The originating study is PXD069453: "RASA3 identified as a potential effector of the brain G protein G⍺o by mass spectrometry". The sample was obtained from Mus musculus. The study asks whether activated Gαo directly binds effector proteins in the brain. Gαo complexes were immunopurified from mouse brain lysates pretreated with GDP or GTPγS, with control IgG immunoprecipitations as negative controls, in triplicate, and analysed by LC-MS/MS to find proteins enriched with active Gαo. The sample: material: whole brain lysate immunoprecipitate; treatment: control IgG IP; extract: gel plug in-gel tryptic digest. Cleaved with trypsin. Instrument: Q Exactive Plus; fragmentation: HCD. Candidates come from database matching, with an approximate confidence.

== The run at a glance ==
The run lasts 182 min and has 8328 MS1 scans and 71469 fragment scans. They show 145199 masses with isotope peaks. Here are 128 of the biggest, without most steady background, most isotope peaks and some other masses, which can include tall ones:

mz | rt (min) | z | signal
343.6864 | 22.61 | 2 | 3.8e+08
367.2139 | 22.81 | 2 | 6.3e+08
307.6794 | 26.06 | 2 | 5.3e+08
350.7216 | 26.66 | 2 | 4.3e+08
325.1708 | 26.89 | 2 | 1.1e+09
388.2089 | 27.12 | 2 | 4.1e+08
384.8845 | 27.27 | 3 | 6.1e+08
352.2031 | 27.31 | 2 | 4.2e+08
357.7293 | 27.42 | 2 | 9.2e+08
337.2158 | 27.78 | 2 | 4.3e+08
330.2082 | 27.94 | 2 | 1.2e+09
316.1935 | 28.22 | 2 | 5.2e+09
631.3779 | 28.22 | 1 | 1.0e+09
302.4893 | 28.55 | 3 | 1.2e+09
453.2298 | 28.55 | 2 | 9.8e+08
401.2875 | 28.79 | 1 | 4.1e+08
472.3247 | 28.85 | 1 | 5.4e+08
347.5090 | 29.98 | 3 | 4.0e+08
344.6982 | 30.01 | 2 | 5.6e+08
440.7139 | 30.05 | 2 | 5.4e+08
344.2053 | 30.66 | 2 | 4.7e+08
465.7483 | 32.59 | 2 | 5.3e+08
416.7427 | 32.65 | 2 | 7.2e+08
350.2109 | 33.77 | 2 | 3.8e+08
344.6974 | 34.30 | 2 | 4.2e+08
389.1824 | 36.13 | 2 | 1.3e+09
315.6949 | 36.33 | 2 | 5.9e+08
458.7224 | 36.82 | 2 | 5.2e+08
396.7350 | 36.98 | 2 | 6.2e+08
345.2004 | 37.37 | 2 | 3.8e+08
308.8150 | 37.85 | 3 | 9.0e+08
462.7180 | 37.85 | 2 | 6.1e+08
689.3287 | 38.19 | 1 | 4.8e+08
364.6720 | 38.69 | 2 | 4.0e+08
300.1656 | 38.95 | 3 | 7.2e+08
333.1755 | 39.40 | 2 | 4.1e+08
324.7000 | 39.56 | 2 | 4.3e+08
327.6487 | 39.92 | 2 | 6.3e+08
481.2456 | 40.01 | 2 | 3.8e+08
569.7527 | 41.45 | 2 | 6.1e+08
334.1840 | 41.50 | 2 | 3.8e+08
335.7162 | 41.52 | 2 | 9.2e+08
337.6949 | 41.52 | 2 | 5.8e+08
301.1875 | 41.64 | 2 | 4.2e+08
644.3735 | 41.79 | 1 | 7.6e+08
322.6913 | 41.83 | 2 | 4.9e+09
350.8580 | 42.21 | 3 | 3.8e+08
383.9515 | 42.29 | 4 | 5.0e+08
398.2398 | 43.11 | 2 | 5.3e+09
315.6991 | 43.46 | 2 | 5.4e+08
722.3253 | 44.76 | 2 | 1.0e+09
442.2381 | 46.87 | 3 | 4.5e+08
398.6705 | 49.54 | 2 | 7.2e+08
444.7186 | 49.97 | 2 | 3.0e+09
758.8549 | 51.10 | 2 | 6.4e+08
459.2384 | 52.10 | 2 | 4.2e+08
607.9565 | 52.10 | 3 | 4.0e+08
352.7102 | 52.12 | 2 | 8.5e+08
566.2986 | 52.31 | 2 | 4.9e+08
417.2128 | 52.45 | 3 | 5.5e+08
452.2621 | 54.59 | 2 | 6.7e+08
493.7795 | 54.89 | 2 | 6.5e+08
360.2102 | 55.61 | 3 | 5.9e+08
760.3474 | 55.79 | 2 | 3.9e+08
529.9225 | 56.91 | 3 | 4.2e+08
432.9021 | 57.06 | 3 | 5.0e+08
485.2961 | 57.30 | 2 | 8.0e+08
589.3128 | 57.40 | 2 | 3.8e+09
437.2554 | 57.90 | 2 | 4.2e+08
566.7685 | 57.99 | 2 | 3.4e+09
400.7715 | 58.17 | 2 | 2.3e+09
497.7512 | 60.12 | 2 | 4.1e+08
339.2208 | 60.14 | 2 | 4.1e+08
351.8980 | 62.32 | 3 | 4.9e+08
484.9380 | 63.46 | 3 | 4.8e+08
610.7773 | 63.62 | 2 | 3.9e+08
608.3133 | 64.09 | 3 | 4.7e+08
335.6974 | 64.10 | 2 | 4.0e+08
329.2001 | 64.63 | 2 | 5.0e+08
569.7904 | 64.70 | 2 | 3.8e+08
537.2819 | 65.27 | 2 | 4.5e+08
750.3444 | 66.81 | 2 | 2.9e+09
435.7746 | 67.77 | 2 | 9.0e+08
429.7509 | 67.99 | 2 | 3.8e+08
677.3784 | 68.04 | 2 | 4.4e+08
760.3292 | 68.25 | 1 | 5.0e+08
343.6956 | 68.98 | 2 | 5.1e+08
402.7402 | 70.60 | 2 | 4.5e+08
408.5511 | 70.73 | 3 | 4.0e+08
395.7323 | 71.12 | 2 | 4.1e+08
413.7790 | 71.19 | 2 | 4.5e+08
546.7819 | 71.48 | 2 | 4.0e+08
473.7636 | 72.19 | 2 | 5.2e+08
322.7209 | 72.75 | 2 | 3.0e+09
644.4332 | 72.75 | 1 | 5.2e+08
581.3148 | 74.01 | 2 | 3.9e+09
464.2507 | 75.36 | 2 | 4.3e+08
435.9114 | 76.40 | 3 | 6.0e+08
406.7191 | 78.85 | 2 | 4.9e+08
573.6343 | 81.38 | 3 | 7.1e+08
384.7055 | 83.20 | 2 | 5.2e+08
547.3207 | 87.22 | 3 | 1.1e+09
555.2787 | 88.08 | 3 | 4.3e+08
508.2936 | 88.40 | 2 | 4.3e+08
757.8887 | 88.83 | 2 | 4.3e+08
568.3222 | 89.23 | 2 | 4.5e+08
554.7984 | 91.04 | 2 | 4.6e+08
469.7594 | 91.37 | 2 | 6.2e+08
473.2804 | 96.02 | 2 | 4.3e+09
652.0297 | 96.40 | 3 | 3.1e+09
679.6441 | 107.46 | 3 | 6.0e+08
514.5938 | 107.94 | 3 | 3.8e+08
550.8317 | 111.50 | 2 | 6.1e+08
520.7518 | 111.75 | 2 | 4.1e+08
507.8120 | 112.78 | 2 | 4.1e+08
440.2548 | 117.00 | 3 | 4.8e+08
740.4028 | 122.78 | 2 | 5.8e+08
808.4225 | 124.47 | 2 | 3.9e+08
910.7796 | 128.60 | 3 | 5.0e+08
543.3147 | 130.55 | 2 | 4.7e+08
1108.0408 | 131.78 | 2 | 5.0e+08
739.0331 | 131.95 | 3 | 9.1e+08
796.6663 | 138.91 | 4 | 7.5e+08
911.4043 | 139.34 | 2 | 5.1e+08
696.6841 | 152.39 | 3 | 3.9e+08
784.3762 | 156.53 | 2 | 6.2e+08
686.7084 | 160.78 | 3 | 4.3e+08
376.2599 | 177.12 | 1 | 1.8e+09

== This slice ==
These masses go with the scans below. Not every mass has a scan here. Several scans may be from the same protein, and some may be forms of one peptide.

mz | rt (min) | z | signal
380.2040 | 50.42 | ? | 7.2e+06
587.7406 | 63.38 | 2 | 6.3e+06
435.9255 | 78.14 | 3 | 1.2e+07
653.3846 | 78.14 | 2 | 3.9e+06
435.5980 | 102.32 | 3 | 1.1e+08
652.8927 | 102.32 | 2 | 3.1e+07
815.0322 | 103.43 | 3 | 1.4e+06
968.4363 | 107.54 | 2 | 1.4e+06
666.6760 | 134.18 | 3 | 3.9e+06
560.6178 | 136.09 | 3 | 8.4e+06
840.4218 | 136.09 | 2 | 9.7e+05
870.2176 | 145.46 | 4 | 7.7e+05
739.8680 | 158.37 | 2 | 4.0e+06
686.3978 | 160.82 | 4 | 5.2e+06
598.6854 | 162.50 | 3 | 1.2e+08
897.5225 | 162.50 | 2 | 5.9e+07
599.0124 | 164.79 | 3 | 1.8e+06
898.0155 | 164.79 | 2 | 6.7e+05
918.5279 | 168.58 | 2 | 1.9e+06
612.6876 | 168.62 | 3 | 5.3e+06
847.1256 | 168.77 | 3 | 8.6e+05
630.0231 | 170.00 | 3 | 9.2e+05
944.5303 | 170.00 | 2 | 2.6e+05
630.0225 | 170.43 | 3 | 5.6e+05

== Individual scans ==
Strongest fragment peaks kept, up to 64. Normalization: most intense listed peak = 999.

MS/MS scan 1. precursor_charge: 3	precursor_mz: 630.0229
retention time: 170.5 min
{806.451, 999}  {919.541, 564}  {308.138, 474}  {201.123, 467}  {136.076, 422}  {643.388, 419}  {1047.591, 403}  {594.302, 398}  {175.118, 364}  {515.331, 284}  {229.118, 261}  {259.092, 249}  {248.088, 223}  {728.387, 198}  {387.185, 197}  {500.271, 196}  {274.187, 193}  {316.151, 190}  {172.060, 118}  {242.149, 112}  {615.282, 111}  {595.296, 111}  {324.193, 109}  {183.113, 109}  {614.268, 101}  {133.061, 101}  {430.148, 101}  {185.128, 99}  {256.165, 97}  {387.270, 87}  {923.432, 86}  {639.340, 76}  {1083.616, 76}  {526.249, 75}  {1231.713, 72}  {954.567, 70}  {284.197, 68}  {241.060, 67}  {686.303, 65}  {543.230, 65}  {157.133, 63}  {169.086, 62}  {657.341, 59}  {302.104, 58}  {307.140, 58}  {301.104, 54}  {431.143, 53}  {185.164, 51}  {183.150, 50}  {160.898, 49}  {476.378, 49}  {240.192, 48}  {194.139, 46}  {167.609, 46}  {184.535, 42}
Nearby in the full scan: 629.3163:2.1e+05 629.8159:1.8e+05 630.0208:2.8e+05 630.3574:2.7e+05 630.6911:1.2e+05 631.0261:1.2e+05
Peaks accounted for:
- y1 +R, 175.118
- y2 +V, 274.187
- y3 +L, 387.270
- y3(2+), 194.139
- y4 +Q, 515.331
- y5 +Q, 643.388
- y6 +Y, 806.451
- y7 +I, 919.541
- y8 +Q, 1047.591
- y10 +AI, 1231.713
- b2 +Q(deam)V, 229.118
- b6, 657.341
- b7 +A, 728.387
- b3-H2O, 324.193
- b5-H2O, 526.249
- b6-H2O, 639.340
- a2, 201.123
- internal LA-CO, 157.133
- internal LA, 185.128
- internal IQ, 242.149
- internal LSD, 316.151
- internal SDLA, 387.185
- immonium Y, 136.076
Best match: Q(deam)VLSDLAIQIYQQLVR (0.98)

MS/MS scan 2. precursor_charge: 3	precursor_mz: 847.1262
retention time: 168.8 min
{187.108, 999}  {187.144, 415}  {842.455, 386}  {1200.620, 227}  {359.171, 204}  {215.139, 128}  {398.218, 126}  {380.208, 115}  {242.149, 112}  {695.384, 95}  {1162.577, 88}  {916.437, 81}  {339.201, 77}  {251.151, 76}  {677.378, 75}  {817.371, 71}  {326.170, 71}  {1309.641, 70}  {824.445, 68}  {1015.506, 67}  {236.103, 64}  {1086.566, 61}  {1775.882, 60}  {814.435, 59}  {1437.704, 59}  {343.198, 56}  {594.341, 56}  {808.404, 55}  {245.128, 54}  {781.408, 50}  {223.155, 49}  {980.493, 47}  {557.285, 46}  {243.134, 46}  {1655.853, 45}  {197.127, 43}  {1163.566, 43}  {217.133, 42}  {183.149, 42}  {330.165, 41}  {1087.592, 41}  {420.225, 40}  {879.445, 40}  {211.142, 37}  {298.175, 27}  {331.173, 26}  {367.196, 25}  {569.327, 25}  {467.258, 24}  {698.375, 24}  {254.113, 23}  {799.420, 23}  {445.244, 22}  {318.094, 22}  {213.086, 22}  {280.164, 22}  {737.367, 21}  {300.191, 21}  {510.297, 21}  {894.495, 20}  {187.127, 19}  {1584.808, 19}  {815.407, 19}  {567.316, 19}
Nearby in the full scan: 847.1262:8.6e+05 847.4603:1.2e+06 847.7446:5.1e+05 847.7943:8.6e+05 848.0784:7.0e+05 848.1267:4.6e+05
Peaks accounted for:
- y2 +PA, 187.108
- y3 +I, 300.191
- b2 +HI, 251.151
- b3 +F, 398.218
- b5 +PV, 594.341
- b6 +T, 695.384
- b7 +F, 842.455
- b9 +PF, 1086.566
- b10 +N, 1200.620
- b14, 1584.808
- b15 +A, 1655.853
- b3-H2O, 380.208
- b6-H2O, 677.378
- b7-H2O, 824.445
- a2, 223.155
- internal IP-CO, 183.149
- internal TI-CO, 187.144
- internal PV, 197.127
- internal IP, 211.142
- internal TI, 215.139
- internal FP-CO, 217.133
- internal IQ, 242.149
- internal LE, 243.134
- internal FP, 245.128
- internal PVT-H2O, 280.164
- internal PVT, 298.175
- internal QIP, 339.201
- internal TIQ, 343.198
- internal PFN, 359.171
- internal FPVT, 445.244
- internal PSSLAL, 569.327
Best match: HIFPVTFPFNPSSLALETIQIPA (0.99)

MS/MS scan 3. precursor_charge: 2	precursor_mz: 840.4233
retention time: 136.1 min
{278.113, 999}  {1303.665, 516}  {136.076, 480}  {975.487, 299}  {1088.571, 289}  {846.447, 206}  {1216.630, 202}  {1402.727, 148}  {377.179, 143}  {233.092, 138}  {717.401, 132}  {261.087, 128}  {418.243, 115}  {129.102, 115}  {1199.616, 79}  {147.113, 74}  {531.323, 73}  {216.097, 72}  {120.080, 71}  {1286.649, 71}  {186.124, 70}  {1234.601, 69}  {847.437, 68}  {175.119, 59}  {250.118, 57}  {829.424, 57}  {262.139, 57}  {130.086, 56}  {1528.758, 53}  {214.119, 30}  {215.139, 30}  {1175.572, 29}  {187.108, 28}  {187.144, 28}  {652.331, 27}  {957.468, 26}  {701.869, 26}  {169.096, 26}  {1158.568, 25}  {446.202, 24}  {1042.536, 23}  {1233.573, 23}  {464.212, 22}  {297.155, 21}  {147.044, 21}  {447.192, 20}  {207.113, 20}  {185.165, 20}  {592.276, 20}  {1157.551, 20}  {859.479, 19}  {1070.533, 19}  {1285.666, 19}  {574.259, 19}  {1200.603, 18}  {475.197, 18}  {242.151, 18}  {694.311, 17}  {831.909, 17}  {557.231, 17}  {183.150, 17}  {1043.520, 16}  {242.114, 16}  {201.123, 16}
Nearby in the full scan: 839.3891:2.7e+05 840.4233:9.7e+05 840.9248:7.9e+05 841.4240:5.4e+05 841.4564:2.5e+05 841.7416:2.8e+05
Peaks accounted for:
- y1 +K, 147.113
- y2 +D, 262.139
- y3 +R, 418.243
- y4 +L, 531.323
- y5 +W, 717.401
- y6 +E, 846.447
- y7 +E, 975.487
- y8 +L, 1088.571
- y9 +Q, 1216.630
- y10 +S, 1303.665
- y10(2+), 652.331
- y11 +V, 1402.727
- y11(2+), 701.869
- b2 +YN, 278.113
- b3 +V, 377.179
- b4 +S, 464.212
- b5 +Q, 592.276
- y1-H2O, 129.102
- y1-NH3, 130.086
- y6-NH3, 829.424
- y7-H2O, 957.468
- y9-NH3, 1199.616
- b2-NH3, 261.087
- b4-H2O, 446.202
- b4-NH3, 447.192
- b5-H2O, 574.259
- a2, 250.118
- precursor-NH3(2+), 831.909
- internal VS-H2O, 169.096
- internal NV-CO, 186.124
- internal VS, 187.108
- internal NV, 214.119
- internal SQ, 216.097
- internal QL, 242.151
- immonium Y, 136.076
Best match: YNVSQLEEWLRDK (0.99)

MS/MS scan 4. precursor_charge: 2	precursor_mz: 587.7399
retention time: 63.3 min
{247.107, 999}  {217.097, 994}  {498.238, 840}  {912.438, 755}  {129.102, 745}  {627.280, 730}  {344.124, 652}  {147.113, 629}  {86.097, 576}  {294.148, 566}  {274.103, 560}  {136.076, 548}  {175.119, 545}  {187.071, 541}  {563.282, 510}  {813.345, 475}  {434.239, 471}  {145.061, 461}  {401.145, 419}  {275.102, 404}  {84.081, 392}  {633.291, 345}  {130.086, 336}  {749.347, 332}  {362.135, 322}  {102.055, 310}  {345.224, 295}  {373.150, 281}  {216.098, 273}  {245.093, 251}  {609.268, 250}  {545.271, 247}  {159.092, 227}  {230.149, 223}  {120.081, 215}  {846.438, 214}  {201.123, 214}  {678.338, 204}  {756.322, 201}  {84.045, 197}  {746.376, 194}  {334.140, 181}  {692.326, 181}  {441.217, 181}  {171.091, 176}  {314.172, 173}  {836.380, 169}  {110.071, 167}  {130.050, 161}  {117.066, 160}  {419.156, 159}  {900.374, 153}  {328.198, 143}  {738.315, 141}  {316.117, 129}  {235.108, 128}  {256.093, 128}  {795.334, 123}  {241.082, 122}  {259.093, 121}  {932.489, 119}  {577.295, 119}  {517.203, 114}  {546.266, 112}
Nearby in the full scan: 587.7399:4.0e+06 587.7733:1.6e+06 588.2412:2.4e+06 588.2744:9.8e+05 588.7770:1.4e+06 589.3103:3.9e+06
Peaks accounted for:
- y1 +K, 147.113
- y2 +M(ox), 294.148
- y3 +F, 441.217
- y4 +G, 498.238
- y5 +E, 627.280
- y6 +E, 756.322
- y7 +G, 813.345
- y8 +S, 900.374
- b2 +(pyro)-QY, 275.102
- b3 +S, 362.135
- b4 +G, 419.156
- y1-H2O, 129.102
- y1-NH3, 130.086
- y2-CH4SO, 230.149
- y4-CH4SO, 434.239
- y5-CH4SO, 563.282
- y5-H2O, 609.268
- y6-CH4SO, 692.326
- y6-H2O, 738.315
- y7-CH4SO, 749.347
- y7-H2O, 795.334
- y8-CH4SO, 836.380
- b3-H2O, 344.124
- b4-H2O, 401.145
- a1, 84.045
- a2, 247.107
- a3, 334.140
- internal SG-CO, 117.066
- internal SG, 145.061
- internal GE, 187.071
- internal EE-H2O, 241.082
- internal SGE-H2O, 256.093
- internal EE, 259.093
- internal SGE, 274.103
- immonium K-NH3, 84.081
- immonium E, 102.055
- immonium F, 120.081
- immonium Y, 136.076
Best match: (pyro)-QYSGEEGFM(ox)K (0.99)

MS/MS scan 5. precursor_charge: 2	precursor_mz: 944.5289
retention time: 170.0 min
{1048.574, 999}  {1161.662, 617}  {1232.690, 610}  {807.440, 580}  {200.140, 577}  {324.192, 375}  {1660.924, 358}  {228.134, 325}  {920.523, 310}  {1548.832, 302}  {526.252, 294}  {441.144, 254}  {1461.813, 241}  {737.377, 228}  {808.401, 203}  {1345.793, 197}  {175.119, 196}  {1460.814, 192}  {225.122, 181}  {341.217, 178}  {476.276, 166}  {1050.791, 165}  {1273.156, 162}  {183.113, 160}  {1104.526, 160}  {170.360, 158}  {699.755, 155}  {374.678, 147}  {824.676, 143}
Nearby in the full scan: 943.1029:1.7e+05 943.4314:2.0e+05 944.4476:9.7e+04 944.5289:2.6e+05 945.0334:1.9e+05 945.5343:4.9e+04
Peaks accounted for:
- y1 +R, 175.119
- y6, 807.440
- y7 +I, 920.523
- y8 +Q, 1048.574
- y9 +I, 1161.662
- y10 +A, 1232.690
- y11 +L, 1345.793
- y12 +D, 1460.814
- y14 +LS, 1660.924
- b2 +QV, 228.134
- b3 +L, 341.217
- b3-NH3, 324.192
- b5-NH3, 526.252
- a2, 200.140
- y12 iso1, 1461.813
Best match: QVLSDLAIQIYQQ(deam)LVR (0.50); alternatively QVLSDLAIQIYQ(deam)QLVR (0.45)

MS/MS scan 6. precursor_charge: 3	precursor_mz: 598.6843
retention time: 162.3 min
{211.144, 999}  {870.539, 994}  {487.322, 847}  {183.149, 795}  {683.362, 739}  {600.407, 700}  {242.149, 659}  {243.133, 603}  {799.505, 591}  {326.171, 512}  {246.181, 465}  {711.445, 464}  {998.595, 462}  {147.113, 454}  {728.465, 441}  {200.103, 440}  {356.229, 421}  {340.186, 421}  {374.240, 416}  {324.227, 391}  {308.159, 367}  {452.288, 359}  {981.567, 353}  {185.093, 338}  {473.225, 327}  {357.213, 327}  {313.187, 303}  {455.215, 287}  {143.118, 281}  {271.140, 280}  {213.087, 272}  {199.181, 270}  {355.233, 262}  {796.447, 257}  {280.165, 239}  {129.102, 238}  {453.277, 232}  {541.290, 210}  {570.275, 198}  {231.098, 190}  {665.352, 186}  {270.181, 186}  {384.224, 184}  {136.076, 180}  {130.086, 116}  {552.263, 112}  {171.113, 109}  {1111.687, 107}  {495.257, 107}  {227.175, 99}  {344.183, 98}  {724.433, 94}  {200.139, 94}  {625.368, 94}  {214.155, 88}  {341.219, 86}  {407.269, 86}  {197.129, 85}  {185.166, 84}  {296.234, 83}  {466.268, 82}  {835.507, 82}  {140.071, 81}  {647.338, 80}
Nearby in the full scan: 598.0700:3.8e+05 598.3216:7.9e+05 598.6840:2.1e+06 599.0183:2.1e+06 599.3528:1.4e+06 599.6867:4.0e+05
Peaks accounted for:
- y1 +K, 147.113
- y2 +V, 246.181
- y3 +Q, 374.240
- y4 +L, 487.322
- y5 +L, 600.407
- y6 +Q, 728.465
- y7 +A, 799.505
- y8 +A, 870.539
- y9 +Q, 998.595
- y10 +I, 1111.687
- b2 +ET, 231.098
- b3 +L, 344.183
- b4 +E, 473.225
- b5 +P, 570.275
- b6 +L, 683.362
- b7 +I, 796.447
- y1-H2O, 129.102
- y1-NH3, 130.086
- y3-NH3, 357.213
- y6-NH3, 711.445
- y6-NH3(2+), 356.229
- y9-NH3, 981.567
- b2-H2O, 213.087
- b3-H2O, 326.171
- b4-H2O, 455.215
- b5-H2O, 552.263
- b6-H2O, 665.352
- internal PL-CO, 183.149
- internal LI-CO, 199.181
- internal QA, 200.103
- internal PL, 211.144
- internal IQ-CO, 214.155
- internal LI, 227.175
- internal IQ, 242.149
- internal LE, 243.133
- internal QAA, 271.140
- internal IQA, 313.187
- internal PLI, 324.227
- internal LEP, 340.186
- internal LQV, 341.219
- internal LIQ, 355.233
- internal IQAA, 384.224
- internal PLIQ, 452.288
Best match: ETLEPLIQAAQLLQVK (0.99)

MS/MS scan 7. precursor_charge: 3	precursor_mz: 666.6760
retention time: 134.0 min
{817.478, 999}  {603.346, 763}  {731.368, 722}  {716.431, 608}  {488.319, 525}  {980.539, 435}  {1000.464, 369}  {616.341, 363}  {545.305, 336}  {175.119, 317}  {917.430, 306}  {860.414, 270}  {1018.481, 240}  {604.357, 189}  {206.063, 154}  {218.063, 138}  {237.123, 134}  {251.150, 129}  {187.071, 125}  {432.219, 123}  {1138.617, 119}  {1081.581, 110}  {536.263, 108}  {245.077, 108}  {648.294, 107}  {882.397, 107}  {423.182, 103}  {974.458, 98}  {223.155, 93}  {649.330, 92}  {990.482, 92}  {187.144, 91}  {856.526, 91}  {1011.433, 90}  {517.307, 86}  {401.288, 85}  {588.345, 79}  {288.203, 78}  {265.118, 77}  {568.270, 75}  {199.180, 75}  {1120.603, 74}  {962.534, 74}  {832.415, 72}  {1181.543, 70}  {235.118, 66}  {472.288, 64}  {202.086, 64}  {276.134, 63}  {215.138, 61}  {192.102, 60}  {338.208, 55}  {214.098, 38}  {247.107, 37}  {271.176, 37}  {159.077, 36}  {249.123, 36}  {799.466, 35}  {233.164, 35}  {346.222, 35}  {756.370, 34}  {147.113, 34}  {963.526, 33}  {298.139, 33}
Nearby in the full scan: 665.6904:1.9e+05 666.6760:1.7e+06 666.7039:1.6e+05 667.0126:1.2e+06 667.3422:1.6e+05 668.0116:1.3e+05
Peaks accounted for:
- y1 +R, 175.119
- y2 +L, 288.203
- y3 +I, 401.288
- y4 +S, 488.319
- y5 +D, 603.346
- y6 +L, 716.431
- y7 +T, 817.478
- y8 +Y, 980.539
- y9 +T, 1081.581
- y10 +G, 1138.617
- b4, 432.219
- b5 +I, 545.305
- b6 +A, 616.341
- b7 +D, 731.368
- b8 +E, 860.414
- b9 +G, 917.430
- b10 +T, 1018.481
- b11 +Y, 1181.543
- y2-NH3, 271.176
- y7-H2O, 799.466
- y8-H2O, 962.534
- y10-H2O, 1120.603
- b10-H2O, 1000.464
- a5, 517.307
- a6, 588.345
- a8, 832.415
- a10, 990.482
- internal GT, 159.077
- internal AD, 187.071
- internal TL-CO, 187.144
- internal TL, 215.138
- internal TY-CO, 237.123
- internal DE, 245.077
- internal TY-H2O, 247.107
- internal TY, 265.118
Best match: RTSSIADEGTYTLDSILR (0.99)

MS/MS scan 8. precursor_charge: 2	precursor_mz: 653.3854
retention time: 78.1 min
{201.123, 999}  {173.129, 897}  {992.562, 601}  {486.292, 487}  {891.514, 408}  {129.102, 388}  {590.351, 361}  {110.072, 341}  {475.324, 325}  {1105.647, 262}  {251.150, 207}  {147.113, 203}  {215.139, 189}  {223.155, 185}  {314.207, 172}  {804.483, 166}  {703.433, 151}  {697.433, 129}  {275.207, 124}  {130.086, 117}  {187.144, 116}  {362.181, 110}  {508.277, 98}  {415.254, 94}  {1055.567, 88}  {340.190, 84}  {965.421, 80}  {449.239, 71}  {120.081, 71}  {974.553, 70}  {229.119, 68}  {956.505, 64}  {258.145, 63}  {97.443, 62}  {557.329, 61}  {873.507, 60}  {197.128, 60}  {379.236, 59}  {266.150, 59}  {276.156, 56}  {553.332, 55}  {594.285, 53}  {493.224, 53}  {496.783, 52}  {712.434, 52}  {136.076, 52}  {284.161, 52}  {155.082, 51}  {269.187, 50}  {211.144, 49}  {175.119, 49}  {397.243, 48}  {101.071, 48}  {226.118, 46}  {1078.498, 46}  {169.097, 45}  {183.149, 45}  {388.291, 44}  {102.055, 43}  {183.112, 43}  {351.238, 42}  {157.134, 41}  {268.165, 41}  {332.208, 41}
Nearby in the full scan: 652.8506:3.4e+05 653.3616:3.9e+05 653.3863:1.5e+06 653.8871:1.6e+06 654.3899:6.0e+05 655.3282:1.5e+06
Peaks accounted for:
- y1 +K, 147.113
- y2 +K, 275.207
- y3 +I, 388.291
- y4 +S, 475.324
- y5 +N(deam), 590.351
- y6 +I, 703.433
- y7 +T, 804.483
- y8 +S, 891.514
- y9 +T, 992.562
- y9(2+), 496.783
- y10 +L, 1105.647
- y10(2+), 553.332
- b2 +SL, 201.123
- b3 +L, 314.207
- b4 +T, 415.254
- y1-H2O, 129.102
- y1-NH3, 130.086
- y8-H2O, 873.507
- y9-H2O, 974.553
- b2-H2O, 183.112
- b4-H2O, 397.243
- a2, 173.129
- internal LT-CO, 187.144
- internal LT-H2O, 197.128
- internal LT, 215.139
- internal IN(deam), 229.119
Best match: SLLTSTIN(deam)SIKK (0.99)

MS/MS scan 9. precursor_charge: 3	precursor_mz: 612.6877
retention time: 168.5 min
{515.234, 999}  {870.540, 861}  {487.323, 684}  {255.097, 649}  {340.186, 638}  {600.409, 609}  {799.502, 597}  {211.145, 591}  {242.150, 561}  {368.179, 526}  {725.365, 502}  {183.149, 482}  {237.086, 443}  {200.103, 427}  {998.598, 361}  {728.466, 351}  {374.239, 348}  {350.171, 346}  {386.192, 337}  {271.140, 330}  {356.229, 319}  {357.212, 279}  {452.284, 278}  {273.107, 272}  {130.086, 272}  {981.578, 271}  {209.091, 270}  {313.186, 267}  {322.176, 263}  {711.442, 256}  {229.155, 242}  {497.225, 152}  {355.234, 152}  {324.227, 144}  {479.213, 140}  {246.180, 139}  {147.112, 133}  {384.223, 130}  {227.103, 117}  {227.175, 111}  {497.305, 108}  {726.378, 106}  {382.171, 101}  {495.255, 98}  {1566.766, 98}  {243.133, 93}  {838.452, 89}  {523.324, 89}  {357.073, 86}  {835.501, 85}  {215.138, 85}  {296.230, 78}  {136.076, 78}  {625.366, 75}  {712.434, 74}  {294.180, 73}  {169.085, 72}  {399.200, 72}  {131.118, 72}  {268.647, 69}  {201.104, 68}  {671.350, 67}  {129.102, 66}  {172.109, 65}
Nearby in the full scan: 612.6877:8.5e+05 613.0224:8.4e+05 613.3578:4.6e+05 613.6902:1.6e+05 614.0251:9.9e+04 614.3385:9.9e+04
Relative to scan 6, this peptide measures about 42.01 Da heavier. Recurring here: scan 6's y2, y3, y4, y5, y6, y7, y8 and y9. Moved by the same mass: that scan's b2 to 273.107, b3 to 386.192, b4 to 515.234, b6 to 725.365, b7 to 838.452.
Peaks accounted for:
- y1 +K, 147.112
- y2 +V, 246.180
- y3 +Q, 374.239
- y4 +L, 487.323
- y5 +L, 600.409
- y6 +Q, 728.466
- y7 +A, 799.502
- y8 +A, 870.540
- y9 +Q, 998.598
- b2 +(ac)-ET, 273.107
- b3 +L, 386.192
- b4 +E, 515.234
- b6 +PL, 725.365
- b7 +I, 838.452
- y1-H2O, 129.102
- y1-NH3, 130.086
- y2-NH3, 229.155
- y3-H2O, 356.229
- y3-NH3, 357.212
- y6-NH3, 711.442
- y9-NH3, 981.578
- b2-H2O, 255.097
- b3-H2O, 368.179
- b4-H2O, 497.225
- internal QA-CO, 172.109
- internal PL-CO, 183.149
- internal QA, 200.103
- internal EP-H2O, 209.091
- internal PL, 211.145
- internal TL, 215.138
- internal EP, 227.103
- internal LI, 227.175
- internal IQ, 242.150
- internal LE, 243.133
- internal QAA, 271.140
- internal IQA, 313.186
- internal LEP-H2O, 322.176
- internal PLI, 324.227
- internal LEP, 340.186
- internal LIQ, 355.234
- internal IQAA, 384.223
- internal QAAQ, 399.200
- internal PLIQ, 452.284
- internal PLIQA, 523.324
- internal QA iso1, 201.104
Best match: (ac)-ETLEPLIQAAQLLQVK (0.85)

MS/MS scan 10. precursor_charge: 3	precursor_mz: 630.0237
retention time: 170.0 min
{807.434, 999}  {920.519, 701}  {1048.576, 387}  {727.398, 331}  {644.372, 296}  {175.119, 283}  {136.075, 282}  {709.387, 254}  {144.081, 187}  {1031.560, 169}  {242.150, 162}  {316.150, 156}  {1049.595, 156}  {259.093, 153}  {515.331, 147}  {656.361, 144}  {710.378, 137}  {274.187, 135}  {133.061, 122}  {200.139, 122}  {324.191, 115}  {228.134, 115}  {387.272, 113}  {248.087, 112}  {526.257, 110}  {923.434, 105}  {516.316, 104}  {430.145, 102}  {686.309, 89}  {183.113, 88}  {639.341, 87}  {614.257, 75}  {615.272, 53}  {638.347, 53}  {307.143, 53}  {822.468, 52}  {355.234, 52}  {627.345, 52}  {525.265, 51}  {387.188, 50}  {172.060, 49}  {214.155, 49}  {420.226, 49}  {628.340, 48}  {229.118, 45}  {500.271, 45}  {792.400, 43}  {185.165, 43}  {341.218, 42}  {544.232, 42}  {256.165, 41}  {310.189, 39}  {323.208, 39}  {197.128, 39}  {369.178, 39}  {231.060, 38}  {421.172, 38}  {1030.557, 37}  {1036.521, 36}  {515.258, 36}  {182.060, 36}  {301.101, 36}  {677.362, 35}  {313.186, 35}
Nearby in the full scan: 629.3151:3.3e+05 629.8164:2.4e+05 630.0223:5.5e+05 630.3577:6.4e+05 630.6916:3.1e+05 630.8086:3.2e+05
The same precursor as scan 1. A modification may sit on another residue here, which would move the fragments between the two sites. Recurring here: scan 1's y1, y2, y3 and y4.
Peaks accounted for:
- y1 +R, 175.119
- y2 +V, 274.187
- y3 +L, 387.272
- y4 +Q, 515.331
- y5 +Q(deam), 644.372
- y6 +Y, 807.434
- y7 +I, 920.519
- y8 +Q, 1048.576
- b2 +QV, 228.134
- b3 +L, 341.218
- b6 +SDL, 656.361
- b7 +A, 727.398
- y5-NH3, 627.345
- y8-NH3, 1031.560
- b3-H2O, 323.208
- b3-NH3, 324.191
- b5-H2O, 525.265
- b6-H2O, 638.347
- b7-H2O, 709.387
- b7-NH3, 710.378
- b8-H2O, 822.468
- a2, 200.139
- internal IQ-CO, 214.155
- internal DL, 229.118
- internal IQ, 242.150
- internal AIQ, 313.186
- internal LSD, 316.150
- internal IQI, 355.234
- internal SDLA, 387.188
- internal YQ(deam)Q, 421.172
- immonium Y, 136.075
Best match: QVLSDLAIQIYQ(deam)QLVR (0.55); alternatively QVLSDLAIQIYQQ(deam)LVR (0.45)

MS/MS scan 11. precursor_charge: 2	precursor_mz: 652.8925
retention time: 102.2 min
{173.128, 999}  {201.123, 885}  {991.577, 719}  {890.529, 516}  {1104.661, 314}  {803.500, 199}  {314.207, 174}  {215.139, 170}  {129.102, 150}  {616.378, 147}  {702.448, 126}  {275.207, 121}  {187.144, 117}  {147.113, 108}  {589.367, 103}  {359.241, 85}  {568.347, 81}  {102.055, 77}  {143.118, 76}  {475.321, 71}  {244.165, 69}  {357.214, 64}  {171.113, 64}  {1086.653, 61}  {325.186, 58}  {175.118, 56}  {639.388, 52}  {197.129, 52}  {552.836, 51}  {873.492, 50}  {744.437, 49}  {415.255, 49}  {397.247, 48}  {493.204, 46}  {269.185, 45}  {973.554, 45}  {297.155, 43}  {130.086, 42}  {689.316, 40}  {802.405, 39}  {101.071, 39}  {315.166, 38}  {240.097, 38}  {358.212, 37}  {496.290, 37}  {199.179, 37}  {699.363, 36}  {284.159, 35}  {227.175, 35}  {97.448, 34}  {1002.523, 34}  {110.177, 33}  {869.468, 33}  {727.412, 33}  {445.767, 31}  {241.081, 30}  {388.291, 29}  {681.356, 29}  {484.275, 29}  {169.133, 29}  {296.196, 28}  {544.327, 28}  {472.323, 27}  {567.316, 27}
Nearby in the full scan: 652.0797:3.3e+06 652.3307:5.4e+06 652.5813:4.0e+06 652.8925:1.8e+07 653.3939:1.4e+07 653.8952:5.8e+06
Against scan 8, the neutral mass is about 0.99 Da lighter. The peaks in common include scan 8's b2, b3, b4, y1, y2, y3 and y4. Moved by the same mass: that scan's y5 to 589.367, y6 to 702.448, y7 to 803.500, y8 to 890.529, y9 to 991.577.
Peaks accounted for:
- y1 +K, 147.113
- y2 +K, 275.207
- y3 +I, 388.291
- y4 +S, 475.321
- y5 +N, 589.367
- y6 +I, 702.448
- y7 +T, 803.500
- y8 +S, 890.529
- y8(2+), 445.767
- y9 +T, 991.577
- y9(2+), 496.290
- y10 +L, 1104.661
- y10(2+), 552.836
- b2 +SL, 201.123
- b3 +L, 314.207
- b4 +T, 415.255
- y1-H2O, 129.102
- y1-NH3, 130.086
- y10-H2O, 1086.653
- b3-H2O, 296.196
- b4-H2O, 397.247
- b5-H2O, 484.275
- a2, 173.128
- internal LT-CO, 187.144
- internal LT-H2O, 197.129
- internal LL-CO, 199.179
- internal LT, 215.139
- internal LL, 227.175
- internal INS-H2O, 297.155
- internal INS, 315.166
Best match: SLLTSTINSIKK (0.99)

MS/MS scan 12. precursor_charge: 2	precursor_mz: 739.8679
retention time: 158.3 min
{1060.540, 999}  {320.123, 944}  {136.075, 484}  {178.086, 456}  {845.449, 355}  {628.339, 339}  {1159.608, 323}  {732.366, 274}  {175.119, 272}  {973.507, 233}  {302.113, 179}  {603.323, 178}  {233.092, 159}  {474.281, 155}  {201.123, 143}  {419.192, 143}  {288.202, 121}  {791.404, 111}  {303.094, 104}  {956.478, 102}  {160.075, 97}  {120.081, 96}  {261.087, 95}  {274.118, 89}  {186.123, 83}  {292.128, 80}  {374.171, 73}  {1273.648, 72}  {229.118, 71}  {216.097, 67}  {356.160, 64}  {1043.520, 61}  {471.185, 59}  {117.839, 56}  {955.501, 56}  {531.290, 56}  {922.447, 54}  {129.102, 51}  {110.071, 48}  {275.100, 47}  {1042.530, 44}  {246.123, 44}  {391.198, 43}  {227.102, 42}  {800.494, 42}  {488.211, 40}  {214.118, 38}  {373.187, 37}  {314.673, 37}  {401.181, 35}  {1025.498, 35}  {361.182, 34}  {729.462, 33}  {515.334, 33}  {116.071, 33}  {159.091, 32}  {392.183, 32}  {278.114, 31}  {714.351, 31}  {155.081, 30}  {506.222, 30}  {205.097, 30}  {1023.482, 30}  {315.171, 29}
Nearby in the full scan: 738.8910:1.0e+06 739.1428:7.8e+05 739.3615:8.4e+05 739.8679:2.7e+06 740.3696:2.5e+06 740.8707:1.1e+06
Peaks accounted for:
- y1 +R, 175.119
- y2 +L, 288.202
- y3 +W, 474.281
- y4 +E, 603.323
- y5 +E, 732.366
- y6 +L, 845.449
- y7 +Q, 973.507
- y8 +S, 1060.540
- y9 +V, 1159.608
- y10 +N, 1273.648
- b2 +(ac)-YN, 320.123
- b3 +V, 419.192
- b4 +S, 506.222
- y5-H2O, 714.351
- y7-H2O, 955.501
- y7-NH3, 956.478
- y8-H2O, 1042.530
- y8-NH3, 1043.520
- b2-H2O, 302.113
- b2-NH3, 303.094
- b3-H2O, 401.181
- b4-H2O, 488.211
- a1, 178.086
- a2, 292.128
- a3, 391.198
- internal NV-CO, 186.123
- internal NV, 214.118
- internal SQ, 216.097
- immonium Y, 136.075
- immonium W, 159.091
Best match: (ac)-YNVSQLEEWLR (0.80)

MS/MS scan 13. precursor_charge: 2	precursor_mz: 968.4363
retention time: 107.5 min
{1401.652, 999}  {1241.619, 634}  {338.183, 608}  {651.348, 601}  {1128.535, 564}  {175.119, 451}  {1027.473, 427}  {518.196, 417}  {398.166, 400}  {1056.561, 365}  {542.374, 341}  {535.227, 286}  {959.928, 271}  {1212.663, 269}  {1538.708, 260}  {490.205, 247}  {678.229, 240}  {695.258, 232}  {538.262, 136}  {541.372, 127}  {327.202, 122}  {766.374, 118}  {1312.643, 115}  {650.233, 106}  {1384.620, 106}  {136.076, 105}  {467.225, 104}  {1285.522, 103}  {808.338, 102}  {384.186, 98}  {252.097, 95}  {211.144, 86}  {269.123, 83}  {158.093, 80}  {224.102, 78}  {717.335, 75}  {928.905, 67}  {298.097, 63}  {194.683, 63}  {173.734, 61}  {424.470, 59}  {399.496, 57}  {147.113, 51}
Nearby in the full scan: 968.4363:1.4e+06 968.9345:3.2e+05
Peaks accounted for:
- y1 +R, 175.119
- y2 +Y, 338.183
- y3 +E, 467.225
- y4 +A, 538.262
- y5 +L, 651.348
- y6 +D, 766.374
- y9 +TNF, 1128.535
- y10 +L, 1241.619
- y11 +C(cam), 1401.652
- y12 +H, 1538.708
- b2 +(+26)-QN, 269.123
- b3 +E, 398.166
- b4 +H, 535.227
- b5 +C(cam), 695.258
- b6 +L, 808.338
- b10, 1285.522
- y1-NH3, 158.093
- y11-NH3, 1384.620
- b2-NH3, 252.097
- b4-NH3, 518.196
- b5-NH3, 678.229
- precursor-NH3(2+), 959.928
- internal HC(cam), 298.097
- immonium Y, 136.076
Best match: (+26)-QNEHC(cam)LTNFDLAEYR (0.80)

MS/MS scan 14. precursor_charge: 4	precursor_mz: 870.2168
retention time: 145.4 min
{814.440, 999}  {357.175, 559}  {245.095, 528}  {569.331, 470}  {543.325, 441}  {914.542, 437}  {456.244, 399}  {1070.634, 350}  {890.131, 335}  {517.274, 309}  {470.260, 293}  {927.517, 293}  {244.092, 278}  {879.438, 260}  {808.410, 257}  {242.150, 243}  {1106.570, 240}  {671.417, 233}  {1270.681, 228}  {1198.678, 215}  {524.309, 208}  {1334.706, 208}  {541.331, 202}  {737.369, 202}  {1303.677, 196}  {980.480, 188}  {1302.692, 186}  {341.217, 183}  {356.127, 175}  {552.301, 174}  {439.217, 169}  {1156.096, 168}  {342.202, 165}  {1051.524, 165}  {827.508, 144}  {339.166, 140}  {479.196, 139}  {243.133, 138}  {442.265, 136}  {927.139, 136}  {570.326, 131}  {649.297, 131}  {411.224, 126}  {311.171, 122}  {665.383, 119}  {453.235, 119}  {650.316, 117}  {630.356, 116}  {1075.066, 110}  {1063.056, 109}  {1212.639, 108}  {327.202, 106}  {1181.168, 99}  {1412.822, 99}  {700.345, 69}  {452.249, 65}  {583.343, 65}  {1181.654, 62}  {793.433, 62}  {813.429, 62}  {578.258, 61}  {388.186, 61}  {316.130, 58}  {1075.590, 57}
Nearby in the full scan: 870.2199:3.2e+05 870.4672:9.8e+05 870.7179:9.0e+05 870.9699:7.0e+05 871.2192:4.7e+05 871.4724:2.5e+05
Peaks accounted for:
- y5, 543.325
- y6 +K, 671.417
- y8 +GV, 827.508
- y9 +S, 914.542
- y11 +GV, 1070.634
- y12 +Q, 1198.678
- y14 +TI, 1412.822
- y20(2+), 1063.056
- y21(2+) +S, 1106.570
- y22(2+) +V, 1156.096
- y23(2+) +I, 1212.639
- y25(2+) +PM(ox), 1334.706
- y25(3+), 890.131
- b3 +VLE, 342.202
- b4 +N, 456.244
- b5 +I, 569.331
- y12-NH3, 1181.654
- y25-CH4SO(2+), 1302.692
- b4-NH3, 439.217
- b5-NH3, 552.301
- b6-NH3, 665.383
- b7-NH3, 793.433
- a5, 541.331
- internal KPT, 327.202
- internal LEN-H2O, 339.166
- internal NIL, 341.217
- internal LEN, 357.175
- internal LENI, 470.260
Best match: VLENILQPM(ox)IVSGM(ox)LEHETIQGVSGVKPTGLR (0.90)

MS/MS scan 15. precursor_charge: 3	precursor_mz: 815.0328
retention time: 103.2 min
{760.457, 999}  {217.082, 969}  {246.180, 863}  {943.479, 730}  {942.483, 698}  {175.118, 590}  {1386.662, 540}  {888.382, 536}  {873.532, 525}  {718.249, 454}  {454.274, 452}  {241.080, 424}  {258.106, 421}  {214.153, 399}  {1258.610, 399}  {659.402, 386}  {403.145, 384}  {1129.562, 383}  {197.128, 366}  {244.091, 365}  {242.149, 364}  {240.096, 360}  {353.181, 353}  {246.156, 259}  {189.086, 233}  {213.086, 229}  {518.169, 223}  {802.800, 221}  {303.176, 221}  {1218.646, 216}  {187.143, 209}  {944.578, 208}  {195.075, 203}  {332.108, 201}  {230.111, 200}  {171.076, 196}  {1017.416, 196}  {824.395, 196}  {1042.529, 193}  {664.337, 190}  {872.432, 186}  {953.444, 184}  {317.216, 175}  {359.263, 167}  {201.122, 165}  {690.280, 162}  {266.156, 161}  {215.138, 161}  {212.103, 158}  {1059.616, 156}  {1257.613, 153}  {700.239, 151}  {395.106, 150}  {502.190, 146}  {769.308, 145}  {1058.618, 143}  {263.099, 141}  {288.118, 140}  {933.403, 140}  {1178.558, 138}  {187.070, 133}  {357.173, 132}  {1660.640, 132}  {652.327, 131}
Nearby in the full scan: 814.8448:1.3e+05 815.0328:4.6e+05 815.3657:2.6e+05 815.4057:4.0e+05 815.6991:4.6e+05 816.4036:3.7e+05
Peaks accounted for:
- y2 +VK, 246.180
- y3 +I, 359.263
- y6 +TAQ, 659.402
- y7 +T, 760.457
- y8 +L, 873.532
- y9 +A, 944.578
- y10 +N, 1058.618
- y11 +C(cam), 1218.646
- b2 +TD, 217.082
- b3 +D, 332.108
- b5 +DA, 518.169
- b7 +EA, 718.249
- b7-H2O, 700.239
- a2, 189.086
- internal C(cam)SM(ox), 395.106
- y10 iso1, 1059.616
Best match: TDDDAEAIC(cam)SM(ox)C(cam)NALTTAQIVK (0.99)

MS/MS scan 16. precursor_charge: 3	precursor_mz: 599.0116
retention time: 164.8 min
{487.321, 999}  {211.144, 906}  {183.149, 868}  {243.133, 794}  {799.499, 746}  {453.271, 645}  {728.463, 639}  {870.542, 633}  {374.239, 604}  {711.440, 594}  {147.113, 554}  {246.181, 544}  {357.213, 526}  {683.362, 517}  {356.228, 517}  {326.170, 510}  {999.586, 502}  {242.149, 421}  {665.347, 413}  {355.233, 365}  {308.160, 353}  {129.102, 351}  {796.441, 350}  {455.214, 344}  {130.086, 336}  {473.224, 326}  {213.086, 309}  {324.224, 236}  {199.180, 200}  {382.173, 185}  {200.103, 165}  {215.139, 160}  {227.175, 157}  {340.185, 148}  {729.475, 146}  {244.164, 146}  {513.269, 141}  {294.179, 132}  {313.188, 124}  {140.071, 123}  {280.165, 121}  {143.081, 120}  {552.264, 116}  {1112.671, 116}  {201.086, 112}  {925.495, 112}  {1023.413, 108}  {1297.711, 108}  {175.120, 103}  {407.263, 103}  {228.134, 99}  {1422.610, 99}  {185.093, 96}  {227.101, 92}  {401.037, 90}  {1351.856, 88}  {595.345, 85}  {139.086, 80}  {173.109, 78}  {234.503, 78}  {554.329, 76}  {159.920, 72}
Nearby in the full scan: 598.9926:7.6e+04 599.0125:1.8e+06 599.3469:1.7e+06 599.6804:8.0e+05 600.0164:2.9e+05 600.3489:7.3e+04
Against scan 6, this peptide measures about 0.98 Da heavier. The peaks in common include scan 6's b7, y1, y2, y3, y4, y6, y7 and y8. Shifted by that mass: that scan's y9 to 999.586, y10 to 1112.671.
Peaks accounted for:
- y1 +K, 147.113
- y2 +V, 246.181
- y3 +Q, 374.239
- y4 +L, 487.321
- y4(2+), 244.164
- y6 +QL, 728.463
- y7 +A, 799.499
- y8 +A, 870.542
- y9 +Q(deam), 999.586
- y10 +I, 1112.671
- b4, 473.224
- b6 +PL, 683.362
- b7 +I, 796.441
- b8 +Q(deam), 925.495
- y1-H2O, 129.102
- y1-NH3, 130.086
- y3-NH3, 357.213
- y6-NH3, 711.440
- y6-NH3(2+), 356.228
- b2-H2O, 213.086
- b3-H2O, 326.170
- b4-H2O, 455.214
- b5-H2O, 552.264
- b6-H2O, 665.347
- internal AA, 143.081
- internal PL-CO, 183.149
- internal LI-CO, 199.180
- internal AQ, 200.103
- internal Q(deam)A, 201.086
- internal PL, 211.144
- internal TL, 215.139
- internal EP, 227.101
- internal LI, 227.175
- internal QV, 228.134
- internal QL, 242.149
- internal LE, 243.133
- internal AQL, 313.188
- internal LEP, 340.185
- internal QLL, 355.233
- internal LEPL, 453.271
- internal PLIQ(deam)AA, 595.345
Best match: ETLEPLIQ(deam)AAQLLQVK (0.99)

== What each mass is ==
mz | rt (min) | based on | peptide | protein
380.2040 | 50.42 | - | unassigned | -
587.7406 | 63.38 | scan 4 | (pyro)-QYSGEEGFM(ox)K | Myo5a
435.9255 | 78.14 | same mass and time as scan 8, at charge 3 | SLLTSTIN(deam)SIKK | Myo5a
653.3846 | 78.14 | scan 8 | SLLTSTIN(deam)SIKK | Myo5a
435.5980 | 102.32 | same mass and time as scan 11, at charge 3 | SLLTSTINSIKK | Myo5a
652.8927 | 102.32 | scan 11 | SLLTSTINSIKK | Myo5a
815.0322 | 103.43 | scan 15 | TDDDAEAIC(cam)SM(ox)C(cam)NALTTAQIVK | Myo5a
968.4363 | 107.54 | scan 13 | (+26)-QNEHC(cam)LTNFDLAEYR (uncertain) | Myo5a, if the peptide is right
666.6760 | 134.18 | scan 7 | RTSSIADEGTYTLDSILR | Myo5a
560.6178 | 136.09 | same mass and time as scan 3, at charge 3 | YNVSQLEEWLRDK | Myo5a
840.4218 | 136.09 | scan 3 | YNVSQLEEWLRDK | Myo5a
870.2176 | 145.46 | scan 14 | VLENILQPM(ox)IVSGM(ox)LEHETIQGVSGVKPTGLR | Myo5a
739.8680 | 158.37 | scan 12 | (ac)-YNVSQLEEWLR (uncertain) | Myo5a, if the peptide is right
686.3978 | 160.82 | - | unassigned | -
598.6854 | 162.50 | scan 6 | ETLEPLIQAAQLLQVK | Myo5a
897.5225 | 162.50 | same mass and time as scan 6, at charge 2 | ETLEPLIQAAQLLQVK | Myo5a
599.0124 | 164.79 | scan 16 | ETLEPLIQ(deam)AAQLLQVK | Myo5a
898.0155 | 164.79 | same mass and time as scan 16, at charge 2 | ETLEPLIQ(deam)AAQLLQVK | Myo5a
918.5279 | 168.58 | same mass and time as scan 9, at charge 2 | (ac)-ETLEPLIQAAQLLQVK | Myo5a
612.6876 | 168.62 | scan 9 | (ac)-ETLEPLIQAAQLLQVK | Myo5a
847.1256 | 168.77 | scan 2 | HIFPVTFPFNPSSLALETIQIPA | Myo5a
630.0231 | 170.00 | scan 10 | QVLSDLAIQIYQ(deam)QLVR (site uncertain) | Myo5a
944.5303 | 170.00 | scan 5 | QVLSDLAIQIYQQ(deam)LVR (site uncertain) | Myo5a
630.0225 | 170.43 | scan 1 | Q(deam)VLSDLAIQIYQQLVR | Myo5a

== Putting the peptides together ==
- Scans 1, 2, 3, 4, 5, 6, 7, 8, 9, 10, 11, 14, 15 and 16: 9 peptides of Unconventional myosin-Va (Myo5a, Q99104). These scans cover residues 1529-1540, 1568-1577, 1598-1645, 1647-1664, 1719-1731, 1740-1755, 1758-1779 and 1821-1843 of its 1853 residues. Scans 12 and 13 may belong here too.